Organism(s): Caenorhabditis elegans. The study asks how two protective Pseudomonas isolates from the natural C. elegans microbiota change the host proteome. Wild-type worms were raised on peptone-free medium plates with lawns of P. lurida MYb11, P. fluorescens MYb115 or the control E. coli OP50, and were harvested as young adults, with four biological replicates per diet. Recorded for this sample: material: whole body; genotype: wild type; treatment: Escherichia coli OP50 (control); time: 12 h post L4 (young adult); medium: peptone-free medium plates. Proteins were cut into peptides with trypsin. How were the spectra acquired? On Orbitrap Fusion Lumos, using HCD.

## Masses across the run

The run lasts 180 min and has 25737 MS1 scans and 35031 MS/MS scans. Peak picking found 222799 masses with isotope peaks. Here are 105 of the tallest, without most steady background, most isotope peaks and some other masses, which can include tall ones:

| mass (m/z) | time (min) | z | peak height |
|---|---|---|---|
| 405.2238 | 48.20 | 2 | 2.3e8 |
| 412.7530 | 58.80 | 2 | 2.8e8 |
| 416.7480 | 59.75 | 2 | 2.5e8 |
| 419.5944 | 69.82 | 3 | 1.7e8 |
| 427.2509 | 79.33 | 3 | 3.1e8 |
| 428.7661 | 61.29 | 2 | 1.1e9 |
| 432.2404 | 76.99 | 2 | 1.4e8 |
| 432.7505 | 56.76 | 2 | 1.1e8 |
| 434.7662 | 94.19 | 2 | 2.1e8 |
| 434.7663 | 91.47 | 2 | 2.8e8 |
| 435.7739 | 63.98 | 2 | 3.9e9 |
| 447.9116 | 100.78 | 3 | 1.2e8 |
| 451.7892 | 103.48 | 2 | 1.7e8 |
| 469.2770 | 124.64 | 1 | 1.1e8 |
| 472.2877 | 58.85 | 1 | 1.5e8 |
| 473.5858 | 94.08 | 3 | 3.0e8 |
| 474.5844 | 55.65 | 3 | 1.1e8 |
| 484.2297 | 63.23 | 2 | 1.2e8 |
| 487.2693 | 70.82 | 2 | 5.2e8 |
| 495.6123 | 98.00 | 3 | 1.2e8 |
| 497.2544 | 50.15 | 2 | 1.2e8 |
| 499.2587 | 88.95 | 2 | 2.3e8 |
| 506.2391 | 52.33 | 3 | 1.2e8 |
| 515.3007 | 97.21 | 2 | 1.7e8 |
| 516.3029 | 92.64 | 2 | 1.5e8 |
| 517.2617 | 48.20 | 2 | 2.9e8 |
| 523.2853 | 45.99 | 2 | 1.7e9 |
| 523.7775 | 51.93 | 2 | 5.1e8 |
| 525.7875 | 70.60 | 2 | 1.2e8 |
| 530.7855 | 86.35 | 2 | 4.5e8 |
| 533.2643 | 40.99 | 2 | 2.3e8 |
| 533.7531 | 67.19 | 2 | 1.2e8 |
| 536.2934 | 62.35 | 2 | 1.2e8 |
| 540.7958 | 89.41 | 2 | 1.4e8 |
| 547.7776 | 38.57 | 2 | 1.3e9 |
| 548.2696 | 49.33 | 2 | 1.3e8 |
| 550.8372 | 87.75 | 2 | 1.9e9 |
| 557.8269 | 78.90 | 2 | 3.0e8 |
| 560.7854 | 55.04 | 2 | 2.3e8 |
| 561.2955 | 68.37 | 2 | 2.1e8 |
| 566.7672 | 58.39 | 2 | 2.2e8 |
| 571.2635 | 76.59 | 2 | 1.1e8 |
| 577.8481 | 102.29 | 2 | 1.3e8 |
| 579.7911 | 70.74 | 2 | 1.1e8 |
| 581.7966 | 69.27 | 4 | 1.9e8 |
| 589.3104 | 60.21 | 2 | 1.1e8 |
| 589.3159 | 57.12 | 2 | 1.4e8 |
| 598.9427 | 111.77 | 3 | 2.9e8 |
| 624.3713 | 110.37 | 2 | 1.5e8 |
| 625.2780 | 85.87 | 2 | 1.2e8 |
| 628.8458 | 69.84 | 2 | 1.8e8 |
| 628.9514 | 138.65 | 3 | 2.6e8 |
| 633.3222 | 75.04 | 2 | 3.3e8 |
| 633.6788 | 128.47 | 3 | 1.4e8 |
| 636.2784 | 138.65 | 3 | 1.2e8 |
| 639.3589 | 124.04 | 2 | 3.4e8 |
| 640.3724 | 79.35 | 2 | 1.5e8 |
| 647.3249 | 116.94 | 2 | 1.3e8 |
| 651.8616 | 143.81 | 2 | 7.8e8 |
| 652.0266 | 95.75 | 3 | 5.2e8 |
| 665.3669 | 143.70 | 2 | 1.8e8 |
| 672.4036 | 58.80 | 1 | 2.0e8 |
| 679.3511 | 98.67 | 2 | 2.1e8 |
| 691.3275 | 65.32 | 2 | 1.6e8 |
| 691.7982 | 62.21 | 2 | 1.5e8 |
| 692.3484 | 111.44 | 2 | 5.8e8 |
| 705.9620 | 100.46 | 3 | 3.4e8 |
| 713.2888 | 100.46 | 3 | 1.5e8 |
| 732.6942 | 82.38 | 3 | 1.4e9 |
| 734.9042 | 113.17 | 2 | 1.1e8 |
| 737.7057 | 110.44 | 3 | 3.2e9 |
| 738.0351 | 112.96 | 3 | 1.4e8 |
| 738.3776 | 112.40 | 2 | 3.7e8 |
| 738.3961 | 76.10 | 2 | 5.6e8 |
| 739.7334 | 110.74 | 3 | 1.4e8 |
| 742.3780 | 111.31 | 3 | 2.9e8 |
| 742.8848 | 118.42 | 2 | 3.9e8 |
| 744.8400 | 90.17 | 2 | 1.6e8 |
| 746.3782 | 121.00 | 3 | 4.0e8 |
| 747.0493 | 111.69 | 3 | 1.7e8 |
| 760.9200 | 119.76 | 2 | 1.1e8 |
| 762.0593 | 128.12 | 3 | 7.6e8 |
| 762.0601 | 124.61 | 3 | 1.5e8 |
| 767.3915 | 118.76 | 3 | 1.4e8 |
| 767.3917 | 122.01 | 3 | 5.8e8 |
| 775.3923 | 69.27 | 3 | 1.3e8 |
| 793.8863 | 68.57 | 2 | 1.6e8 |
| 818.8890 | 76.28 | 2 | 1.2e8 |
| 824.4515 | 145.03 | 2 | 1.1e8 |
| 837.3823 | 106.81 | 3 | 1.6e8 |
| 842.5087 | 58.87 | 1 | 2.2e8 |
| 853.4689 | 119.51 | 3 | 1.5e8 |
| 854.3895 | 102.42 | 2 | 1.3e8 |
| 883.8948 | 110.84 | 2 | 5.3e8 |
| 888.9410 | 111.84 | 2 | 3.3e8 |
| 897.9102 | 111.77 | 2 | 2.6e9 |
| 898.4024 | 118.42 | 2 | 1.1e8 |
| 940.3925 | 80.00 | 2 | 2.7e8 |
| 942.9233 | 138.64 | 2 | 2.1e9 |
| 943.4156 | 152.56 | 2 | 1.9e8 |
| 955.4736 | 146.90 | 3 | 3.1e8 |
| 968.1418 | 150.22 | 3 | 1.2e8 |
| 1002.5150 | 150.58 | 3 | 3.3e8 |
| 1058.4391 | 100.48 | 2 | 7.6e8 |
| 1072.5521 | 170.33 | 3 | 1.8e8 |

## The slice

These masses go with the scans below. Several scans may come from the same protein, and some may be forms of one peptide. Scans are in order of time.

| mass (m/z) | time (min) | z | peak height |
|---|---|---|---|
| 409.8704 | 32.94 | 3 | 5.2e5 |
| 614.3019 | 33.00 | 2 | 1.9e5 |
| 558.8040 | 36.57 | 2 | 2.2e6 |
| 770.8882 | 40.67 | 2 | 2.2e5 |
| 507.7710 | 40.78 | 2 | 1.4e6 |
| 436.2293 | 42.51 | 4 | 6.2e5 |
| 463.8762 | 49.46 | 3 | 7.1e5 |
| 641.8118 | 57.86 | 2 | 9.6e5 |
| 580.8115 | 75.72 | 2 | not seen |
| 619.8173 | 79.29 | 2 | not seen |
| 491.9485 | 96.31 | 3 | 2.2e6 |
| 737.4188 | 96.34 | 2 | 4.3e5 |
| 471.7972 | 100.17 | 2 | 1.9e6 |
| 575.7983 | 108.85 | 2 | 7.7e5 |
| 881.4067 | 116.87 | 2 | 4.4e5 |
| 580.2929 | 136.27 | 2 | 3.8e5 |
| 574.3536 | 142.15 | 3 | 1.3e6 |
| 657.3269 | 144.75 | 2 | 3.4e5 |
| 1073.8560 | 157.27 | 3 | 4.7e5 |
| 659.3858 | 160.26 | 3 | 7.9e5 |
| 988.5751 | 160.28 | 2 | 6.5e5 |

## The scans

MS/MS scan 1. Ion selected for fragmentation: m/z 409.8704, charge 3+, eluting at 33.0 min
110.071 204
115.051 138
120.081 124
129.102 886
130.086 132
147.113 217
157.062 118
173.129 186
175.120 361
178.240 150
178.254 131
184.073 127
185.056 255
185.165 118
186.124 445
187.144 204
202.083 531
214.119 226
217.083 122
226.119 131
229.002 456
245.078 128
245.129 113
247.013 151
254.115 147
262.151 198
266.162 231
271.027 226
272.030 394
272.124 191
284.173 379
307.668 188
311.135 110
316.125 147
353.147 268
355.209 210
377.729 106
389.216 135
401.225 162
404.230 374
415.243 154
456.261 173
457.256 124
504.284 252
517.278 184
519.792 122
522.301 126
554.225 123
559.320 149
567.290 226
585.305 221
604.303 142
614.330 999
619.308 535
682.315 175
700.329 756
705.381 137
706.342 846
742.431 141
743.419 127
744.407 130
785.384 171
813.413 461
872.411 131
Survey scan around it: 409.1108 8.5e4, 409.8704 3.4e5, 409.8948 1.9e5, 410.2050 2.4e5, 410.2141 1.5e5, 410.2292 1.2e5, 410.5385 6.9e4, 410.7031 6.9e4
Identified fragments:
147.113: y1
284.173: y2
355.209: y3
456.261: y4
585.305: y5
700.329: y6
813.413: y7
202.083: b2
316.125: b3
129.102: y1-H2O
130.086: y1-NH3
266.162: y2-H2O
567.290: y5-H2O
682.315: y6-H2O
184.073: b2-H2O
185.056: b2-NH3
110.071: immonium H
ID: SNNVLDETAHK, 99%
Source protein: Nicotinic receptor-associated protein 4 (nra-4, H2KYE0)

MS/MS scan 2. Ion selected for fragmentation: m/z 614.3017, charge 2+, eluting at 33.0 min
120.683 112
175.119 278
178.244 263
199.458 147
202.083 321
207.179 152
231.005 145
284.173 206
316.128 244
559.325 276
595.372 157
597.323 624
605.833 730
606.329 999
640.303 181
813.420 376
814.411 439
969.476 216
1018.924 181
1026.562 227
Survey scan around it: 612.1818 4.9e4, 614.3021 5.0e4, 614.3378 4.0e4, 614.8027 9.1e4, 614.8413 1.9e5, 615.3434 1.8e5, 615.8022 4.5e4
The same neutral mass as scan 1, at another charge and at about the same time. Recurring here: that scan's b2, b3, y2 and y7.
Identified fragments:
284.173: y2
813.420: y7
202.083: b2
316.128: b3
ID: SNNVLDETAHK, 90%
Source protein: Nicotinic receptor-associated protein 4 (nra-4, H2KYE0)

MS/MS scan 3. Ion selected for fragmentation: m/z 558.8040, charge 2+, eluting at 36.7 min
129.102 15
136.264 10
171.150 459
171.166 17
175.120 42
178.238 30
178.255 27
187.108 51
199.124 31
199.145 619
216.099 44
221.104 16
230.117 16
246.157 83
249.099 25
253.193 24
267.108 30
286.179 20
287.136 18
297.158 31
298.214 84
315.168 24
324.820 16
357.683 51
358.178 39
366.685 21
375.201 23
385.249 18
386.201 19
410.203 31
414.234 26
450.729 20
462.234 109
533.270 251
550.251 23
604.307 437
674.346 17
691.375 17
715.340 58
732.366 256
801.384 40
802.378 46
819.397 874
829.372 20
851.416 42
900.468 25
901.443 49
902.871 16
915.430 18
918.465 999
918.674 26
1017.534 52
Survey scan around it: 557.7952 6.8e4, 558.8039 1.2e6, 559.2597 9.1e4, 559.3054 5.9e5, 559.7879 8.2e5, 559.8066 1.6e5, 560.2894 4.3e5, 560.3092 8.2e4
Identified fragments:
175.120: y1
246.157: y2
375.201: y3
462.234: y4
533.270: y5
604.307: y6
732.366: y7
366.685: y7++
819.397: y8
410.203: y8++
918.465: y9
1017.534: y10
199.145: b2
298.214: b3
385.249: b4
358.178: y3-NH3
715.340: y7-NH3
357.683: y7-H2O++
801.384: y8-H2O
802.378: y8-NH3
901.443: y9-NH3
450.729: y9-H2O++
171.150: a2
187.108: int VS
216.099: int SQ
230.117: int AAS
286.179: int VVS
287.136: int SQA
297.158: int VSQ-H2O
315.168: int VSQ
414.234: int VVSQ
ID: VVVSQAASEAR, 99%
Source protein: Nicotinic receptor-associated protein 4 (nra-4, H2KYE0)

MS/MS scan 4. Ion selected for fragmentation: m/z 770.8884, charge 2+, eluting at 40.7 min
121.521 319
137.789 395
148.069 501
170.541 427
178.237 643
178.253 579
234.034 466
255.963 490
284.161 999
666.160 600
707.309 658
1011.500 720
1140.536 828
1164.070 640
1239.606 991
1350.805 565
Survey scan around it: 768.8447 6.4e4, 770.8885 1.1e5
Identified fragments:
1011.500: y11
1140.536: y12
1239.606: y13
284.161: b3-H2O
ID: TTVVESTSTSGGVTSK, 60%
Source protein: Phospholipase (pld-1, G5EDU3), if the peptide is right

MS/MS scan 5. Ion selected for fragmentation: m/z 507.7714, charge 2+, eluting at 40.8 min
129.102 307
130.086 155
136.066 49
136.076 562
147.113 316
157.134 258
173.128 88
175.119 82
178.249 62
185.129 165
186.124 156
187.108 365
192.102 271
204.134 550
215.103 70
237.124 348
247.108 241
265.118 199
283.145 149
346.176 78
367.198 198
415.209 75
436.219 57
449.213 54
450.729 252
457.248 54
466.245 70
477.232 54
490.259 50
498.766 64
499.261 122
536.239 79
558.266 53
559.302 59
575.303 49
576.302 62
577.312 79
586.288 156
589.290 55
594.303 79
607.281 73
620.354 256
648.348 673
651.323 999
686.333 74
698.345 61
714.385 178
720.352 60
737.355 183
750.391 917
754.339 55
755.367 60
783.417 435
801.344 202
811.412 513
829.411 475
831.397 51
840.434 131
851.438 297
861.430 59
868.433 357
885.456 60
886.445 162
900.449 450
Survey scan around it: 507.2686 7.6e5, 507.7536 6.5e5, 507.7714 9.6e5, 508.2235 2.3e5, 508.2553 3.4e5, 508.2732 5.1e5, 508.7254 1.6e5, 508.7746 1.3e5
Identified fragments:
147.113: y1
204.134: y2
367.198: y3
577.312: b5
648.348: b6
811.412: b7
868.433: b8
129.102: y1-H2O
130.086: y1-NH3
186.124: y2-H2O
187.108: y2-NH3
840.434: y8-H2O
559.302: b5-H2O
620.354: a6
783.417: a7
498.766: precursor-H2O++
499.261: precursor-NH3++
136.076: immonium Y
ID: RVSFSAYGK, 95%
Source protein: Nicotinic receptor-associated protein 4 (nra-4, H2KYE0)
Further peaks fit a co-eluting peptide: LADKEYFK/2 at m/z 507.27, with b2 185.129, y3 457.248, y4 586.288, y5 714.385, y6 829.411, y7 900.449

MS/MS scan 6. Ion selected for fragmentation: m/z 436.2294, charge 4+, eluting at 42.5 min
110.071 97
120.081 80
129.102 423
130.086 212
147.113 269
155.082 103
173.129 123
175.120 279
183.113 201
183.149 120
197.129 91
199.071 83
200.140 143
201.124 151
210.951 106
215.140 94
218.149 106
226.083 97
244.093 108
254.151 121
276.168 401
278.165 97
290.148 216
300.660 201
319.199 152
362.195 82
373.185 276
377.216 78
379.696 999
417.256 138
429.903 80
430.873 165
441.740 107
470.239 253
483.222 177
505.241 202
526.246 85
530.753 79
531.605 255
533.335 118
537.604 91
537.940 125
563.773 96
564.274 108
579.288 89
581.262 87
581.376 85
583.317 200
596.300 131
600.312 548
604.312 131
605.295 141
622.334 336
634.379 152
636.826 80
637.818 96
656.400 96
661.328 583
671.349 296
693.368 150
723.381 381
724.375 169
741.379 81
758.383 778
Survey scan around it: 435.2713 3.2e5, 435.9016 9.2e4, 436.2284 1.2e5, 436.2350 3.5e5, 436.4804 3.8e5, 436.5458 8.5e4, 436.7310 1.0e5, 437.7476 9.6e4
Identified fragments:
147.113: y1
218.149: y2
319.199: y3
533.335: y5
634.379: y6
636.826: y11++
693.368: y12++
605.295: b10++
129.102: y1-H2O
130.086: y1-NH3
200.140: y2-H2O
201.124: y2-NH3
377.216: y7-H2O++
441.740: y8-H2O++
563.773: y10-H2O++
564.274: y10-NH3++
741.379: y13-H2O++
215.140: a2
110.071: immonium H
ID: IENLKEDEHTTITAK, 99%
Source protein: Nicotinic receptor-associated protein 4 (nra-4, H2KYE0)
Further peaks fit a co-eluting peptide: TRDPITGFKDR/3 at m/z 435.90, with y1 175.120, y2 290.148, b3 373.185, b4 470.239, b5 583.317, y5 622.334, y6 723.381

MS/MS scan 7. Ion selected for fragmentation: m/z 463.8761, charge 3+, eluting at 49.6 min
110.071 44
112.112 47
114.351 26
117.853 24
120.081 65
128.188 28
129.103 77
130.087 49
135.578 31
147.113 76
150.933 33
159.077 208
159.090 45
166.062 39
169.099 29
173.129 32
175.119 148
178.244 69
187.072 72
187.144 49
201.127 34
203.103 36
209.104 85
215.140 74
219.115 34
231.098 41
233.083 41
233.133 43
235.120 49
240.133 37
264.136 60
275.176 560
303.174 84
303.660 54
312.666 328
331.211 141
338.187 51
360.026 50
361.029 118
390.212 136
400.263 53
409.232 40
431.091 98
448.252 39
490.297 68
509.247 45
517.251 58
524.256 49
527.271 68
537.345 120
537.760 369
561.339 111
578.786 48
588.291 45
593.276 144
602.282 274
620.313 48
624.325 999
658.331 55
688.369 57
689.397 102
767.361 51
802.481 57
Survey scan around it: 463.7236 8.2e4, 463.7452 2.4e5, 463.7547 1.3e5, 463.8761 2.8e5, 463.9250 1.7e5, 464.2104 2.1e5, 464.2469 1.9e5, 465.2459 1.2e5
Identified fragments:
175.119: y1
331.211: y3
509.247: y8++
537.760: y9++
602.282: y10++
187.072: b2
593.276: y10-H2O++
159.077: a2
159.090: immonium W
ID: DAEGNDRWDGVR, 90%
Source protein: Lysophospholipid acyltransferase 5 (mboa-6, O01925)

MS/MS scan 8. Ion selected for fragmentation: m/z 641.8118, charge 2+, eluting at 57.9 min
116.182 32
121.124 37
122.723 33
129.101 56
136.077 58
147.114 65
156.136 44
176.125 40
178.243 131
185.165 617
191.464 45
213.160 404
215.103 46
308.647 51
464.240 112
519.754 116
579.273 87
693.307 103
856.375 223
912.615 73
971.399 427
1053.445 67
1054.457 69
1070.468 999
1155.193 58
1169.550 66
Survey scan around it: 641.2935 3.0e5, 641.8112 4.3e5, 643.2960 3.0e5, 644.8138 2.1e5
Identified fragments:
147.114: y1
464.240: y4
579.273: y5
693.307: y6
856.375: y7
971.399: y8
1070.468: y9
1169.550: y10
213.160: b2
129.101: y1-H2O
1053.445: y9-NH3
185.165: a2
215.103: int VD
136.077: immonium Y
1054.457: y9-NH3 M+1
ID: IVVDYNDSETK, 99%
Source protein: Ribosomal RNA small subunit methyltransferase nep-1 (emg-1, Q9XX15)

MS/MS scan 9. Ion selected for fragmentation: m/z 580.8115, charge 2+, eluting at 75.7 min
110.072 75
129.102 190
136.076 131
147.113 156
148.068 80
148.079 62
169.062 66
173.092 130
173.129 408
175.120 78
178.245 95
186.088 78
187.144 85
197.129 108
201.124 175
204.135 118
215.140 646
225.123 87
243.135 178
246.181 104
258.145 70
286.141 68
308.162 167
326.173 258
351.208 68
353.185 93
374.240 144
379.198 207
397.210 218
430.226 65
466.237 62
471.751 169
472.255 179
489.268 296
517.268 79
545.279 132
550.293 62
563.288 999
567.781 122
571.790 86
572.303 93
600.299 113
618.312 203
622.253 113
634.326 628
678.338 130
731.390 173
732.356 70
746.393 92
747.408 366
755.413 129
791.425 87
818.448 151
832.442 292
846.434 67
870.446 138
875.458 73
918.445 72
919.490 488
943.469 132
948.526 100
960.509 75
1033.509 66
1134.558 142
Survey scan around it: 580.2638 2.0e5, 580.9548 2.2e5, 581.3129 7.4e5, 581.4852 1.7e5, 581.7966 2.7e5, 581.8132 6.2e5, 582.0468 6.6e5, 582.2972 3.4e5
Identified fragments:
147.113: y1
204.135: y2
374.240: y4
489.268: y5
618.312: y6
731.390: y7
832.442: y8
960.509: y9
201.124: b2
430.226: b4
129.102: y1-H2O
600.299: y6-H2O
943.469: y9-NH3
471.751: y9-H2O++
173.129: a2
572.303: precursor-NH3++
286.141: int N[Deamidated]GL
472.255: y9-H2O++ M+1
ID: SLQTLEN[Deamidated]GLGK, 99%
Source protein: Transcriptional regulatory protein (taco-1, Q965T4)

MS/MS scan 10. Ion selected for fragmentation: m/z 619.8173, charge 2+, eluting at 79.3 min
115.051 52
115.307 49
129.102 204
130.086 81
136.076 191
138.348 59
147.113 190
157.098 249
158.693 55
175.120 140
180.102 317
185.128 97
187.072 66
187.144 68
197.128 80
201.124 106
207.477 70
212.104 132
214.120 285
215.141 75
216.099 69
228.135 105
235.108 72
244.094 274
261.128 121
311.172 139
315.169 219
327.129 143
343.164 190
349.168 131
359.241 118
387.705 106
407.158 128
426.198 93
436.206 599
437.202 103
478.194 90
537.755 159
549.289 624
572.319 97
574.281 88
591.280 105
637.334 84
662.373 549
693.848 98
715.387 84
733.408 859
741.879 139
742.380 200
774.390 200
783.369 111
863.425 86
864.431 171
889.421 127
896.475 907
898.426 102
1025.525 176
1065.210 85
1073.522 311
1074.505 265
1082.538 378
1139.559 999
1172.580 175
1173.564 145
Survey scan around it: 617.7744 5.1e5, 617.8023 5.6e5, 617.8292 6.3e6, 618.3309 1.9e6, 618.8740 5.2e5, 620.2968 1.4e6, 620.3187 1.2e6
Identified fragments:
147.113: y1
436.206: y4
549.289: y5
662.373: y6
733.408: y7
896.475: y8
1025.525: y9
1082.538: y10
1139.559: y11
157.098: b2
214.120: b3
343.164: b4
130.086: y1-NH3
1074.505: b11-H2O
129.102: a2
315.169: a4
115.051: int GG
185.128: int AI
187.072: int GE
201.124: int LS
235.108: int YA
244.094: int GGE
407.158: int GGEY
136.076: immonium Y
ID: VGGEYAILSSDK, 99%
Source protein: Ribosomal RNA small subunit methyltransferase nep-1 (emg-1, Q9XX15)

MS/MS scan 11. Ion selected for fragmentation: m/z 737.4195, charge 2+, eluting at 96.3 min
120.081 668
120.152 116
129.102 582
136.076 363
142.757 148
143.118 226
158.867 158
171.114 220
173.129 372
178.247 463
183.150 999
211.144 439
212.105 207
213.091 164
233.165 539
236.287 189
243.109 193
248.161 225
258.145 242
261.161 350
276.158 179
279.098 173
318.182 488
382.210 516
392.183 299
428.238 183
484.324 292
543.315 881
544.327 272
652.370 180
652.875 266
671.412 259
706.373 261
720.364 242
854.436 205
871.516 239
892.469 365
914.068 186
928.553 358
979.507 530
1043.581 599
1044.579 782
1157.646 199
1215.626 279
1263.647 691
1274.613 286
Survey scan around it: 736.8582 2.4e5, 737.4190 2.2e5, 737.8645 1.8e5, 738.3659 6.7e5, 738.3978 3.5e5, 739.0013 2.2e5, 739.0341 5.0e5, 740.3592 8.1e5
Identified fragments:
276.158: y2
543.315: y5
671.412: y6
871.516: y8
928.553: y9
1043.581: y10
652.370: y12++
171.114: b2
318.182: b3
129.102: y1-H2O
258.145: y2-H2O
143.118: a2
120.081: immonium F
652.875: y12++ M+1
1044.579: y10 M+1
ID: GIFLDGSIKPAVEK, 99%
Source protein: Nicotinic receptor-associated protein 4 (nra-4, H2KYE0)

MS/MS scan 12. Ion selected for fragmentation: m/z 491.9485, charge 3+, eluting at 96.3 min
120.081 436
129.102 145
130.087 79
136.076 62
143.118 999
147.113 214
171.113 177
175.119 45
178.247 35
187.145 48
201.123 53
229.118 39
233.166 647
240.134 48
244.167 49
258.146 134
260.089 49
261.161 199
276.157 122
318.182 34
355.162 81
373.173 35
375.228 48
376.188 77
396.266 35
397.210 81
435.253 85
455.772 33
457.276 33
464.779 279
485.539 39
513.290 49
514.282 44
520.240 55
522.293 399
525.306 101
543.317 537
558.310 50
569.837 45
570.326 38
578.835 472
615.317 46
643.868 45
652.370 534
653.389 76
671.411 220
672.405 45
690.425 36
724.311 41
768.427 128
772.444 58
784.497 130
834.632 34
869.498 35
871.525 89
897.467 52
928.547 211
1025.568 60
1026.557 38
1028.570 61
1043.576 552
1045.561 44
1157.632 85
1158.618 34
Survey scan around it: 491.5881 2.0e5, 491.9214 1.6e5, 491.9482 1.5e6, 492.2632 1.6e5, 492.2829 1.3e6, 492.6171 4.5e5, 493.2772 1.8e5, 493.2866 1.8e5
The same neutral mass as scan 11, in a different charge state and at about the same time. Recurring here: scan 11's b3, y2, y5, y6, y8, y9, y10 and y12++.
Identified fragments:
147.113: y1
276.157: y2
375.228: y3
543.317: y5
671.411: y6
784.497: y7
871.525: y8
928.547: y9
464.779: y9++
1043.576: y10
522.293: y10++
578.835: y11++
652.370: y12++
171.113: b2
318.182: b3
129.102: y1-H2O
130.087: y1-NH3
258.146: y2-H2O
525.306: y5-H2O
455.772: y9-H2O++
1025.568: y10-H2O
1026.557: y10-NH3
513.290: y10-H2O++
570.326: y11-NH3++
143.118: a2
201.123: int SI
229.118: int LD
233.166: int IF-CO
260.089: int DGS
261.161: int IF
373.173: int LDGS
376.188: int FLD
397.210: int PAVE
120.081: immonium F
ID: GIFLDGSIKPAVEK, 99%
Source protein: Nicotinic receptor-associated protein 4 (nra-4, H2KYE0)

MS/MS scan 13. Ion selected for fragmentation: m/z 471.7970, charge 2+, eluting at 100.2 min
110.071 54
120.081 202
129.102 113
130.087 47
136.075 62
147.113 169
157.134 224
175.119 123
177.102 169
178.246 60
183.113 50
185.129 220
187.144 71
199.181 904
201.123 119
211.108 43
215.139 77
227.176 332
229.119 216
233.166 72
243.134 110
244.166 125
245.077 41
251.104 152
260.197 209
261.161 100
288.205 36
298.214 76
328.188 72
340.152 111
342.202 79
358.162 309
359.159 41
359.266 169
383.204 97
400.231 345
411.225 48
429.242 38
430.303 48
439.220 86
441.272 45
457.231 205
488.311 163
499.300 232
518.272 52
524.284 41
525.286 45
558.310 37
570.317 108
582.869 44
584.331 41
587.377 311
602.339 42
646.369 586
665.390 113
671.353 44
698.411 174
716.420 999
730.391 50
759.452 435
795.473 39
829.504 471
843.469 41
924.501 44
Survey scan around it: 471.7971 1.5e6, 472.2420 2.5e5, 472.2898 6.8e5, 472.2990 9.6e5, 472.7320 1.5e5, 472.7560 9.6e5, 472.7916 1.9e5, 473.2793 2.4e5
Identified fragments:
147.113: y1
260.197: y2
359.266: y3
488.311: y4
587.377: y5
716.420: y6
829.504: y7
227.176: b2
584.331: b5
129.102: y1-H2O
130.087: y1-NH3
698.411: y6-H2O
665.390: b6-H2O
199.181: a2
201.123: int EV-CO
211.108: int EV-H2O
215.139: int LE-CO
229.119: int EV
243.134: int LE
328.188: int VEV
340.152: int EVE-H2O
342.202: int LEV
358.162: int EVE
441.272: int VEVL
457.231: int EVEV
ID: LLEVEVLK, 99%
Source protein: Nicotinic receptor-associated protein 4 (nra-4, H2KYE0)

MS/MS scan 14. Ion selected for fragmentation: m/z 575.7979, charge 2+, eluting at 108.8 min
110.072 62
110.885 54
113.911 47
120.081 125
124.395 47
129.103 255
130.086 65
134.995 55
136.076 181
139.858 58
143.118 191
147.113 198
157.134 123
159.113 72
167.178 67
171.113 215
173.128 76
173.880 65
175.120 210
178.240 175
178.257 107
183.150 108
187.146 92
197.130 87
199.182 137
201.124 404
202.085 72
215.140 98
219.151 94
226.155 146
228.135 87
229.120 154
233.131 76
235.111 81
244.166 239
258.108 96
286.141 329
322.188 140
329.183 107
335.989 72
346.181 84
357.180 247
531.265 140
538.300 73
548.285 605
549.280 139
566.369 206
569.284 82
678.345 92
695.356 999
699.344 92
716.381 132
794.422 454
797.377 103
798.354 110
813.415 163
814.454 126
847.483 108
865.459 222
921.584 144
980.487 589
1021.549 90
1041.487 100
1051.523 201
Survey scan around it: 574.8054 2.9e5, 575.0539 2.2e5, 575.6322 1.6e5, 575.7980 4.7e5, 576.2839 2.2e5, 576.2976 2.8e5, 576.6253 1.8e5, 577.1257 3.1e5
Identified fragments:
175.120: y1
322.188: y2
548.285: y4
695.356: y5
794.422: y6
865.459: y7
980.487: y8
1051.523: y9
171.113: b2
286.141: b3
357.180: b4
143.118: a2
329.183: a4
258.108: int ADA
120.081: immonium F
ID: VADAVFPEFR, 99%
Source protein: ABC1 atypical kinase-like domain-containing protein (CELE_D2023.6, O17735)

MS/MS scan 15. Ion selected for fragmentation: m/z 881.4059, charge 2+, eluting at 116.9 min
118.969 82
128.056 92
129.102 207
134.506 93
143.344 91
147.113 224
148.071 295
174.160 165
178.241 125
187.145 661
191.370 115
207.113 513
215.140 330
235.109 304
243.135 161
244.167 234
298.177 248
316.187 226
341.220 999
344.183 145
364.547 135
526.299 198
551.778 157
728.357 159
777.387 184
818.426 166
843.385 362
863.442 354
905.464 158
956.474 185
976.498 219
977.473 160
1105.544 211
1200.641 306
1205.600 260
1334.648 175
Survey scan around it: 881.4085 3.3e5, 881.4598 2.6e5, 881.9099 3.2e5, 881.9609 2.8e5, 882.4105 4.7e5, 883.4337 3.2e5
Identified fragments:
147.113: y1
244.167: y2
341.220: y3
526.299: y5
728.357: y7
843.385: y8
956.474: y9
235.109: b2
129.102: y1-H2O
207.113: a2
ID: SFVNGDWLDSDGQPPK, 99%
Source protein: Lysophospholipid acyltransferase 5 (mboa-6, O01925)

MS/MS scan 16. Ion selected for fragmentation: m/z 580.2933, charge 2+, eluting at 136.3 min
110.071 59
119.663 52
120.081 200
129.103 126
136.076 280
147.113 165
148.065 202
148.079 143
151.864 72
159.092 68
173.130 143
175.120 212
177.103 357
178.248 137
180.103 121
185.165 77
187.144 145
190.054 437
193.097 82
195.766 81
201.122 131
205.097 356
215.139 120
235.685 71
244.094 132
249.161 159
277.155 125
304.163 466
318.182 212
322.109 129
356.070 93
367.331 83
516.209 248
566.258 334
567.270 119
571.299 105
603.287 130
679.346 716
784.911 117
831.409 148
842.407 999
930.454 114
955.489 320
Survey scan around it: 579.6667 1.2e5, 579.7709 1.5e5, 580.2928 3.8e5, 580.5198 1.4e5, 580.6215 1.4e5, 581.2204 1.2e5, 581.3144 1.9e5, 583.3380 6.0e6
Identified fragments:
175.120: y1
304.163: y2
566.258: y4
679.346: y5
842.407: y6
955.489: y7
205.097: b2
318.182: b3
177.103: a2
249.161: int LY-CO
277.155: int LY
120.081: immonium F
136.076: immonium Y
ID: GFLYLFDER, 99%
Source protein: Anillin-like protein 2 (ani-2, Q09994)

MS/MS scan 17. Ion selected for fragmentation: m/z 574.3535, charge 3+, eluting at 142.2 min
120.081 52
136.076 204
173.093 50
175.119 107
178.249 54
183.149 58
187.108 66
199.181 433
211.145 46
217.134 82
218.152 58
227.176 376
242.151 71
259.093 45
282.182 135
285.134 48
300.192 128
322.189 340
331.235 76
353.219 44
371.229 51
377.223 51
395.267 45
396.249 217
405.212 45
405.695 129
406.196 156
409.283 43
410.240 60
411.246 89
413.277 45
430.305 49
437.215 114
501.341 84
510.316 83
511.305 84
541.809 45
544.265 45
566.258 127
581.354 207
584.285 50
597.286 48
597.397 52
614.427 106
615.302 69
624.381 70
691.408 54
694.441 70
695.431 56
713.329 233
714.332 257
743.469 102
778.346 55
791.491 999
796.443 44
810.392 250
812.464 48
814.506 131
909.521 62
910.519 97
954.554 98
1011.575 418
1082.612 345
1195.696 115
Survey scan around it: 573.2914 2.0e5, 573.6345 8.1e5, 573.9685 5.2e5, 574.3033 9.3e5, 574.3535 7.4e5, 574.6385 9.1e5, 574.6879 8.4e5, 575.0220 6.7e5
Identified fragments:
175.119: y1
411.246: y3
510.316: y4
581.354: y5
694.441: y6
791.491: y7
396.249: y7++
954.554: y8
1011.575: y9
1082.612: y10
541.809: y10++
1195.696: y11
691.408: y13++
227.176: b2
409.283: b4-H2O
199.181: a2
183.149: int PL-CO
187.108: int SV
211.145: int PL
242.151: int LAG
282.182: int PLA
300.192: int ISV
371.229: int SVLA
405.212: int LAGY
413.277: int LISV
136.076: immonium Y
ID: LLISVLAGYPLAVVHR, 99%
Source protein: Lysophospholipid acyltransferase 5 (mboa-6, O01925)
Further peaks fit a co-eluting peptide: TAEELAYEAELAVLAK/3 at m/z 574.31, with b2 173.093, y2 218.152, y3 331.235, y4 430.305, y5 501.341, b5 544.265, y6 614.427, b6 615.302, y7 743.469, y8 814.506

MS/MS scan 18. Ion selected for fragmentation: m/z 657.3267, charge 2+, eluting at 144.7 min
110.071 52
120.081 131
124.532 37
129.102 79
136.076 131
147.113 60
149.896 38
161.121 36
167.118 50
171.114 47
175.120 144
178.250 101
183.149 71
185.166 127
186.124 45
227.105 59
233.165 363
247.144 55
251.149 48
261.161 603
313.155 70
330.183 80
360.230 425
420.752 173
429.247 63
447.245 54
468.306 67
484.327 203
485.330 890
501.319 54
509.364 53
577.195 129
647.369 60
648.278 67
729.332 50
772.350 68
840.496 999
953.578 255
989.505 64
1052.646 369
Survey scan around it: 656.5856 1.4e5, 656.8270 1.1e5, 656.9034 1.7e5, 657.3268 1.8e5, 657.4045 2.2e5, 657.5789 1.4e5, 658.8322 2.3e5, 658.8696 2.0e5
Identified fragments: none
ID: unknown

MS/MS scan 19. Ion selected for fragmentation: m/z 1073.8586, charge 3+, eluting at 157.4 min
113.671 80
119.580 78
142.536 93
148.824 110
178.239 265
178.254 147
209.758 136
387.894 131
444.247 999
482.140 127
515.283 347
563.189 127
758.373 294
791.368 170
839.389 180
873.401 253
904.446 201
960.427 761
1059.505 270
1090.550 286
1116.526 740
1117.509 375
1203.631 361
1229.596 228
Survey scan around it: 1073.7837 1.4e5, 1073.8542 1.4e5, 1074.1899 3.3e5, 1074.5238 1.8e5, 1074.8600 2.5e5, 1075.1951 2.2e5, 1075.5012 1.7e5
Identified fragments: none
ID: unknown

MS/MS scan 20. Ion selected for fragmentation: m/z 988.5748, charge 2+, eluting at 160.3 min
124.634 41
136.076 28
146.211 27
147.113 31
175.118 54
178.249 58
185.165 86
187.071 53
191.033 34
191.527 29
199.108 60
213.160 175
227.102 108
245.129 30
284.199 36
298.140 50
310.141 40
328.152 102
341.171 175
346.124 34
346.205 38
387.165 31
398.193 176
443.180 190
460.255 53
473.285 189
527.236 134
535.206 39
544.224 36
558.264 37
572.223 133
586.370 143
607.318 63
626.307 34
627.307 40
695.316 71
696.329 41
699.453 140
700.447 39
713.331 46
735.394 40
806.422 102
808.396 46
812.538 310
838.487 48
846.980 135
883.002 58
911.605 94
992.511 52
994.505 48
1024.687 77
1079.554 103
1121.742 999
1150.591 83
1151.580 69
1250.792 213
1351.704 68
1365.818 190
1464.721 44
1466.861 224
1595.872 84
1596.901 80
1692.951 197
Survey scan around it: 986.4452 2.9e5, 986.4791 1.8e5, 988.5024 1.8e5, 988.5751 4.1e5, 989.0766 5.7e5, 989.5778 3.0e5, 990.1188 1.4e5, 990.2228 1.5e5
Identified fragments:
175.118: y1
473.285: y5
586.370: y6
699.453: y7
812.538: y8
911.605: y9
1024.687: y10
1121.742: y11
1250.792: y12
1365.818: y13
1466.861: y14
1692.951: y16
846.980: y16++
213.160: b2
284.199: b3
185.165: a2
199.108: int PE-CO
227.102: int PE
298.140: int APE
310.141: int PET-H2O
328.152: int PET
346.124: int ETD
443.180: int PETD
572.223: int PETDE
ID: LVAPETDEPLVLIIGGIAR, 99%
Source protein: Ribosomal RNA small subunit methyltransferase nep-1 (emg-1, Q9XX15)

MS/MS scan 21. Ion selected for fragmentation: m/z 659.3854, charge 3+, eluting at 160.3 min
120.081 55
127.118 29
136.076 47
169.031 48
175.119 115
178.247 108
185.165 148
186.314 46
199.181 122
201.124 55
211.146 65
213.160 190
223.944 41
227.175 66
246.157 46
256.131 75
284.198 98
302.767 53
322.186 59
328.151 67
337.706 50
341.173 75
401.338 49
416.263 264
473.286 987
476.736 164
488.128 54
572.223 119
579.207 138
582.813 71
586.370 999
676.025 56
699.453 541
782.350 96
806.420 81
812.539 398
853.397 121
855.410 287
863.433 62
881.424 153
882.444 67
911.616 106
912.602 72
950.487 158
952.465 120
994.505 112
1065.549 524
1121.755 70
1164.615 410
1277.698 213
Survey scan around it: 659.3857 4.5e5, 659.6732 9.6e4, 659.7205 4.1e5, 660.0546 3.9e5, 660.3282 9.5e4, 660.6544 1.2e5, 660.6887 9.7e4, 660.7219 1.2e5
Same neutral mass as scan 20, at another charge and at about the same time. Shared peaks include scan 20's b3, y1, y5, y6, y7, y8, y9 and y11.
Identified fragments:
175.119: y1
246.157: y2
416.263: y4
473.286: y5
586.370: y6
699.453: y7
812.539: y8
911.616: y9
1121.755: y11
213.160: b2
284.198: b3
855.410: b8
952.465: b9
1065.549: b10
1164.615: b11
1277.698: b12
185.165: a2
199.181: int LI-CO
211.146: int PL
227.175: int LI
328.151: int PET
572.223: int PETDE
ID: LVAPETDEPLVLIIGGIAR, 99%
Source protein: Ribosomal RNA small subunit methyltransferase nep-1 (emg-1, Q9XX15)

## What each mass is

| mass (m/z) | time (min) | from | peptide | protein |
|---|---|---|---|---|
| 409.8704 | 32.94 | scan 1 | SNNVLDETAHK | nra-4 |
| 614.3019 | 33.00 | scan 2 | SNNVLDETAHK | nra-4 |
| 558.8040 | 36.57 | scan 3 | VVVSQAASEAR | nra-4 |
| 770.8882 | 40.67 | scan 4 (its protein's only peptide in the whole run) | TTVVESTSTSGGVTSK (uncertain) | pld-1, if the peptide is right (rests on one peptide) |
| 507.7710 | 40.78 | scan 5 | RVSFSAYGK | nra-4 |
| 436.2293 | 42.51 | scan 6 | IENLKEDEHTTITAK | nra-4 |
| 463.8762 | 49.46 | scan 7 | DAEGNDRWDGVR | mboa-6 |
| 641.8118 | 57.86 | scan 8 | IVVDYNDSETK | emg-1 |
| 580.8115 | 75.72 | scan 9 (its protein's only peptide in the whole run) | SLQTLEN[Deamidated]GLGK | taco-1 (rests on one peptide) |
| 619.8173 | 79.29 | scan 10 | VGGEYAILSSDK | emg-1 |
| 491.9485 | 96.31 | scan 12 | GIFLDGSIKPAVEK | nra-4 |
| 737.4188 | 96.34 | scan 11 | GIFLDGSIKPAVEK | nra-4 |
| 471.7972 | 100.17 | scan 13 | LLEVEVLK | nra-4 |
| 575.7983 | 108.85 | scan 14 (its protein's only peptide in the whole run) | VADAVFPEFR | ABC1 atypical kinase-like domain-containing protein (O17735) (rests on one peptide) |
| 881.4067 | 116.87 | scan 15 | SFVNGDWLDSDGQPPK | mboa-6 |
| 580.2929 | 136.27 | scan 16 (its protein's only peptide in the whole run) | GFLYLFDER | ani-2 (rests on one peptide) |
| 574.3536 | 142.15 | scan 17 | LLISVLAGYPLAVVHR | mboa-6 |
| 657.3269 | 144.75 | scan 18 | unassigned | - |
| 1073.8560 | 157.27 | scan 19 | unassigned | - |
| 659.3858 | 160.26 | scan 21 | LVAPETDEPLVLIIGGIAR | emg-1 |
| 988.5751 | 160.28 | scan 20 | LVAPETDEPLVLIIGGIAR | emg-1 |

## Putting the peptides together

- Scans 1, 2, 3, 5, 6, 11, 12 and 13: 6 peptides of Nicotinic receptor-associated protein 4 (nra-4, H2KYE0). These scans cover residues 290-300, 342-356, 446-453, 713-726, 822-832 and 876-884 of its 1123 residues.
- Scans 7, 15 and 17: 3 peptides of Lysophospholipid acyltransferase 5 (mboa-6, O01925). These scans cover residues 20-35, 186-201 and 283-294 of its 473 residues.
- Scans 8, 10, 20 and 21: 3 peptides of Ribosomal RNA small subunit methyltransferase nep-1 (emg-1, Q9XX15). These scans cover residues 42-53, 174-192 and 195-205 of its 231 residues.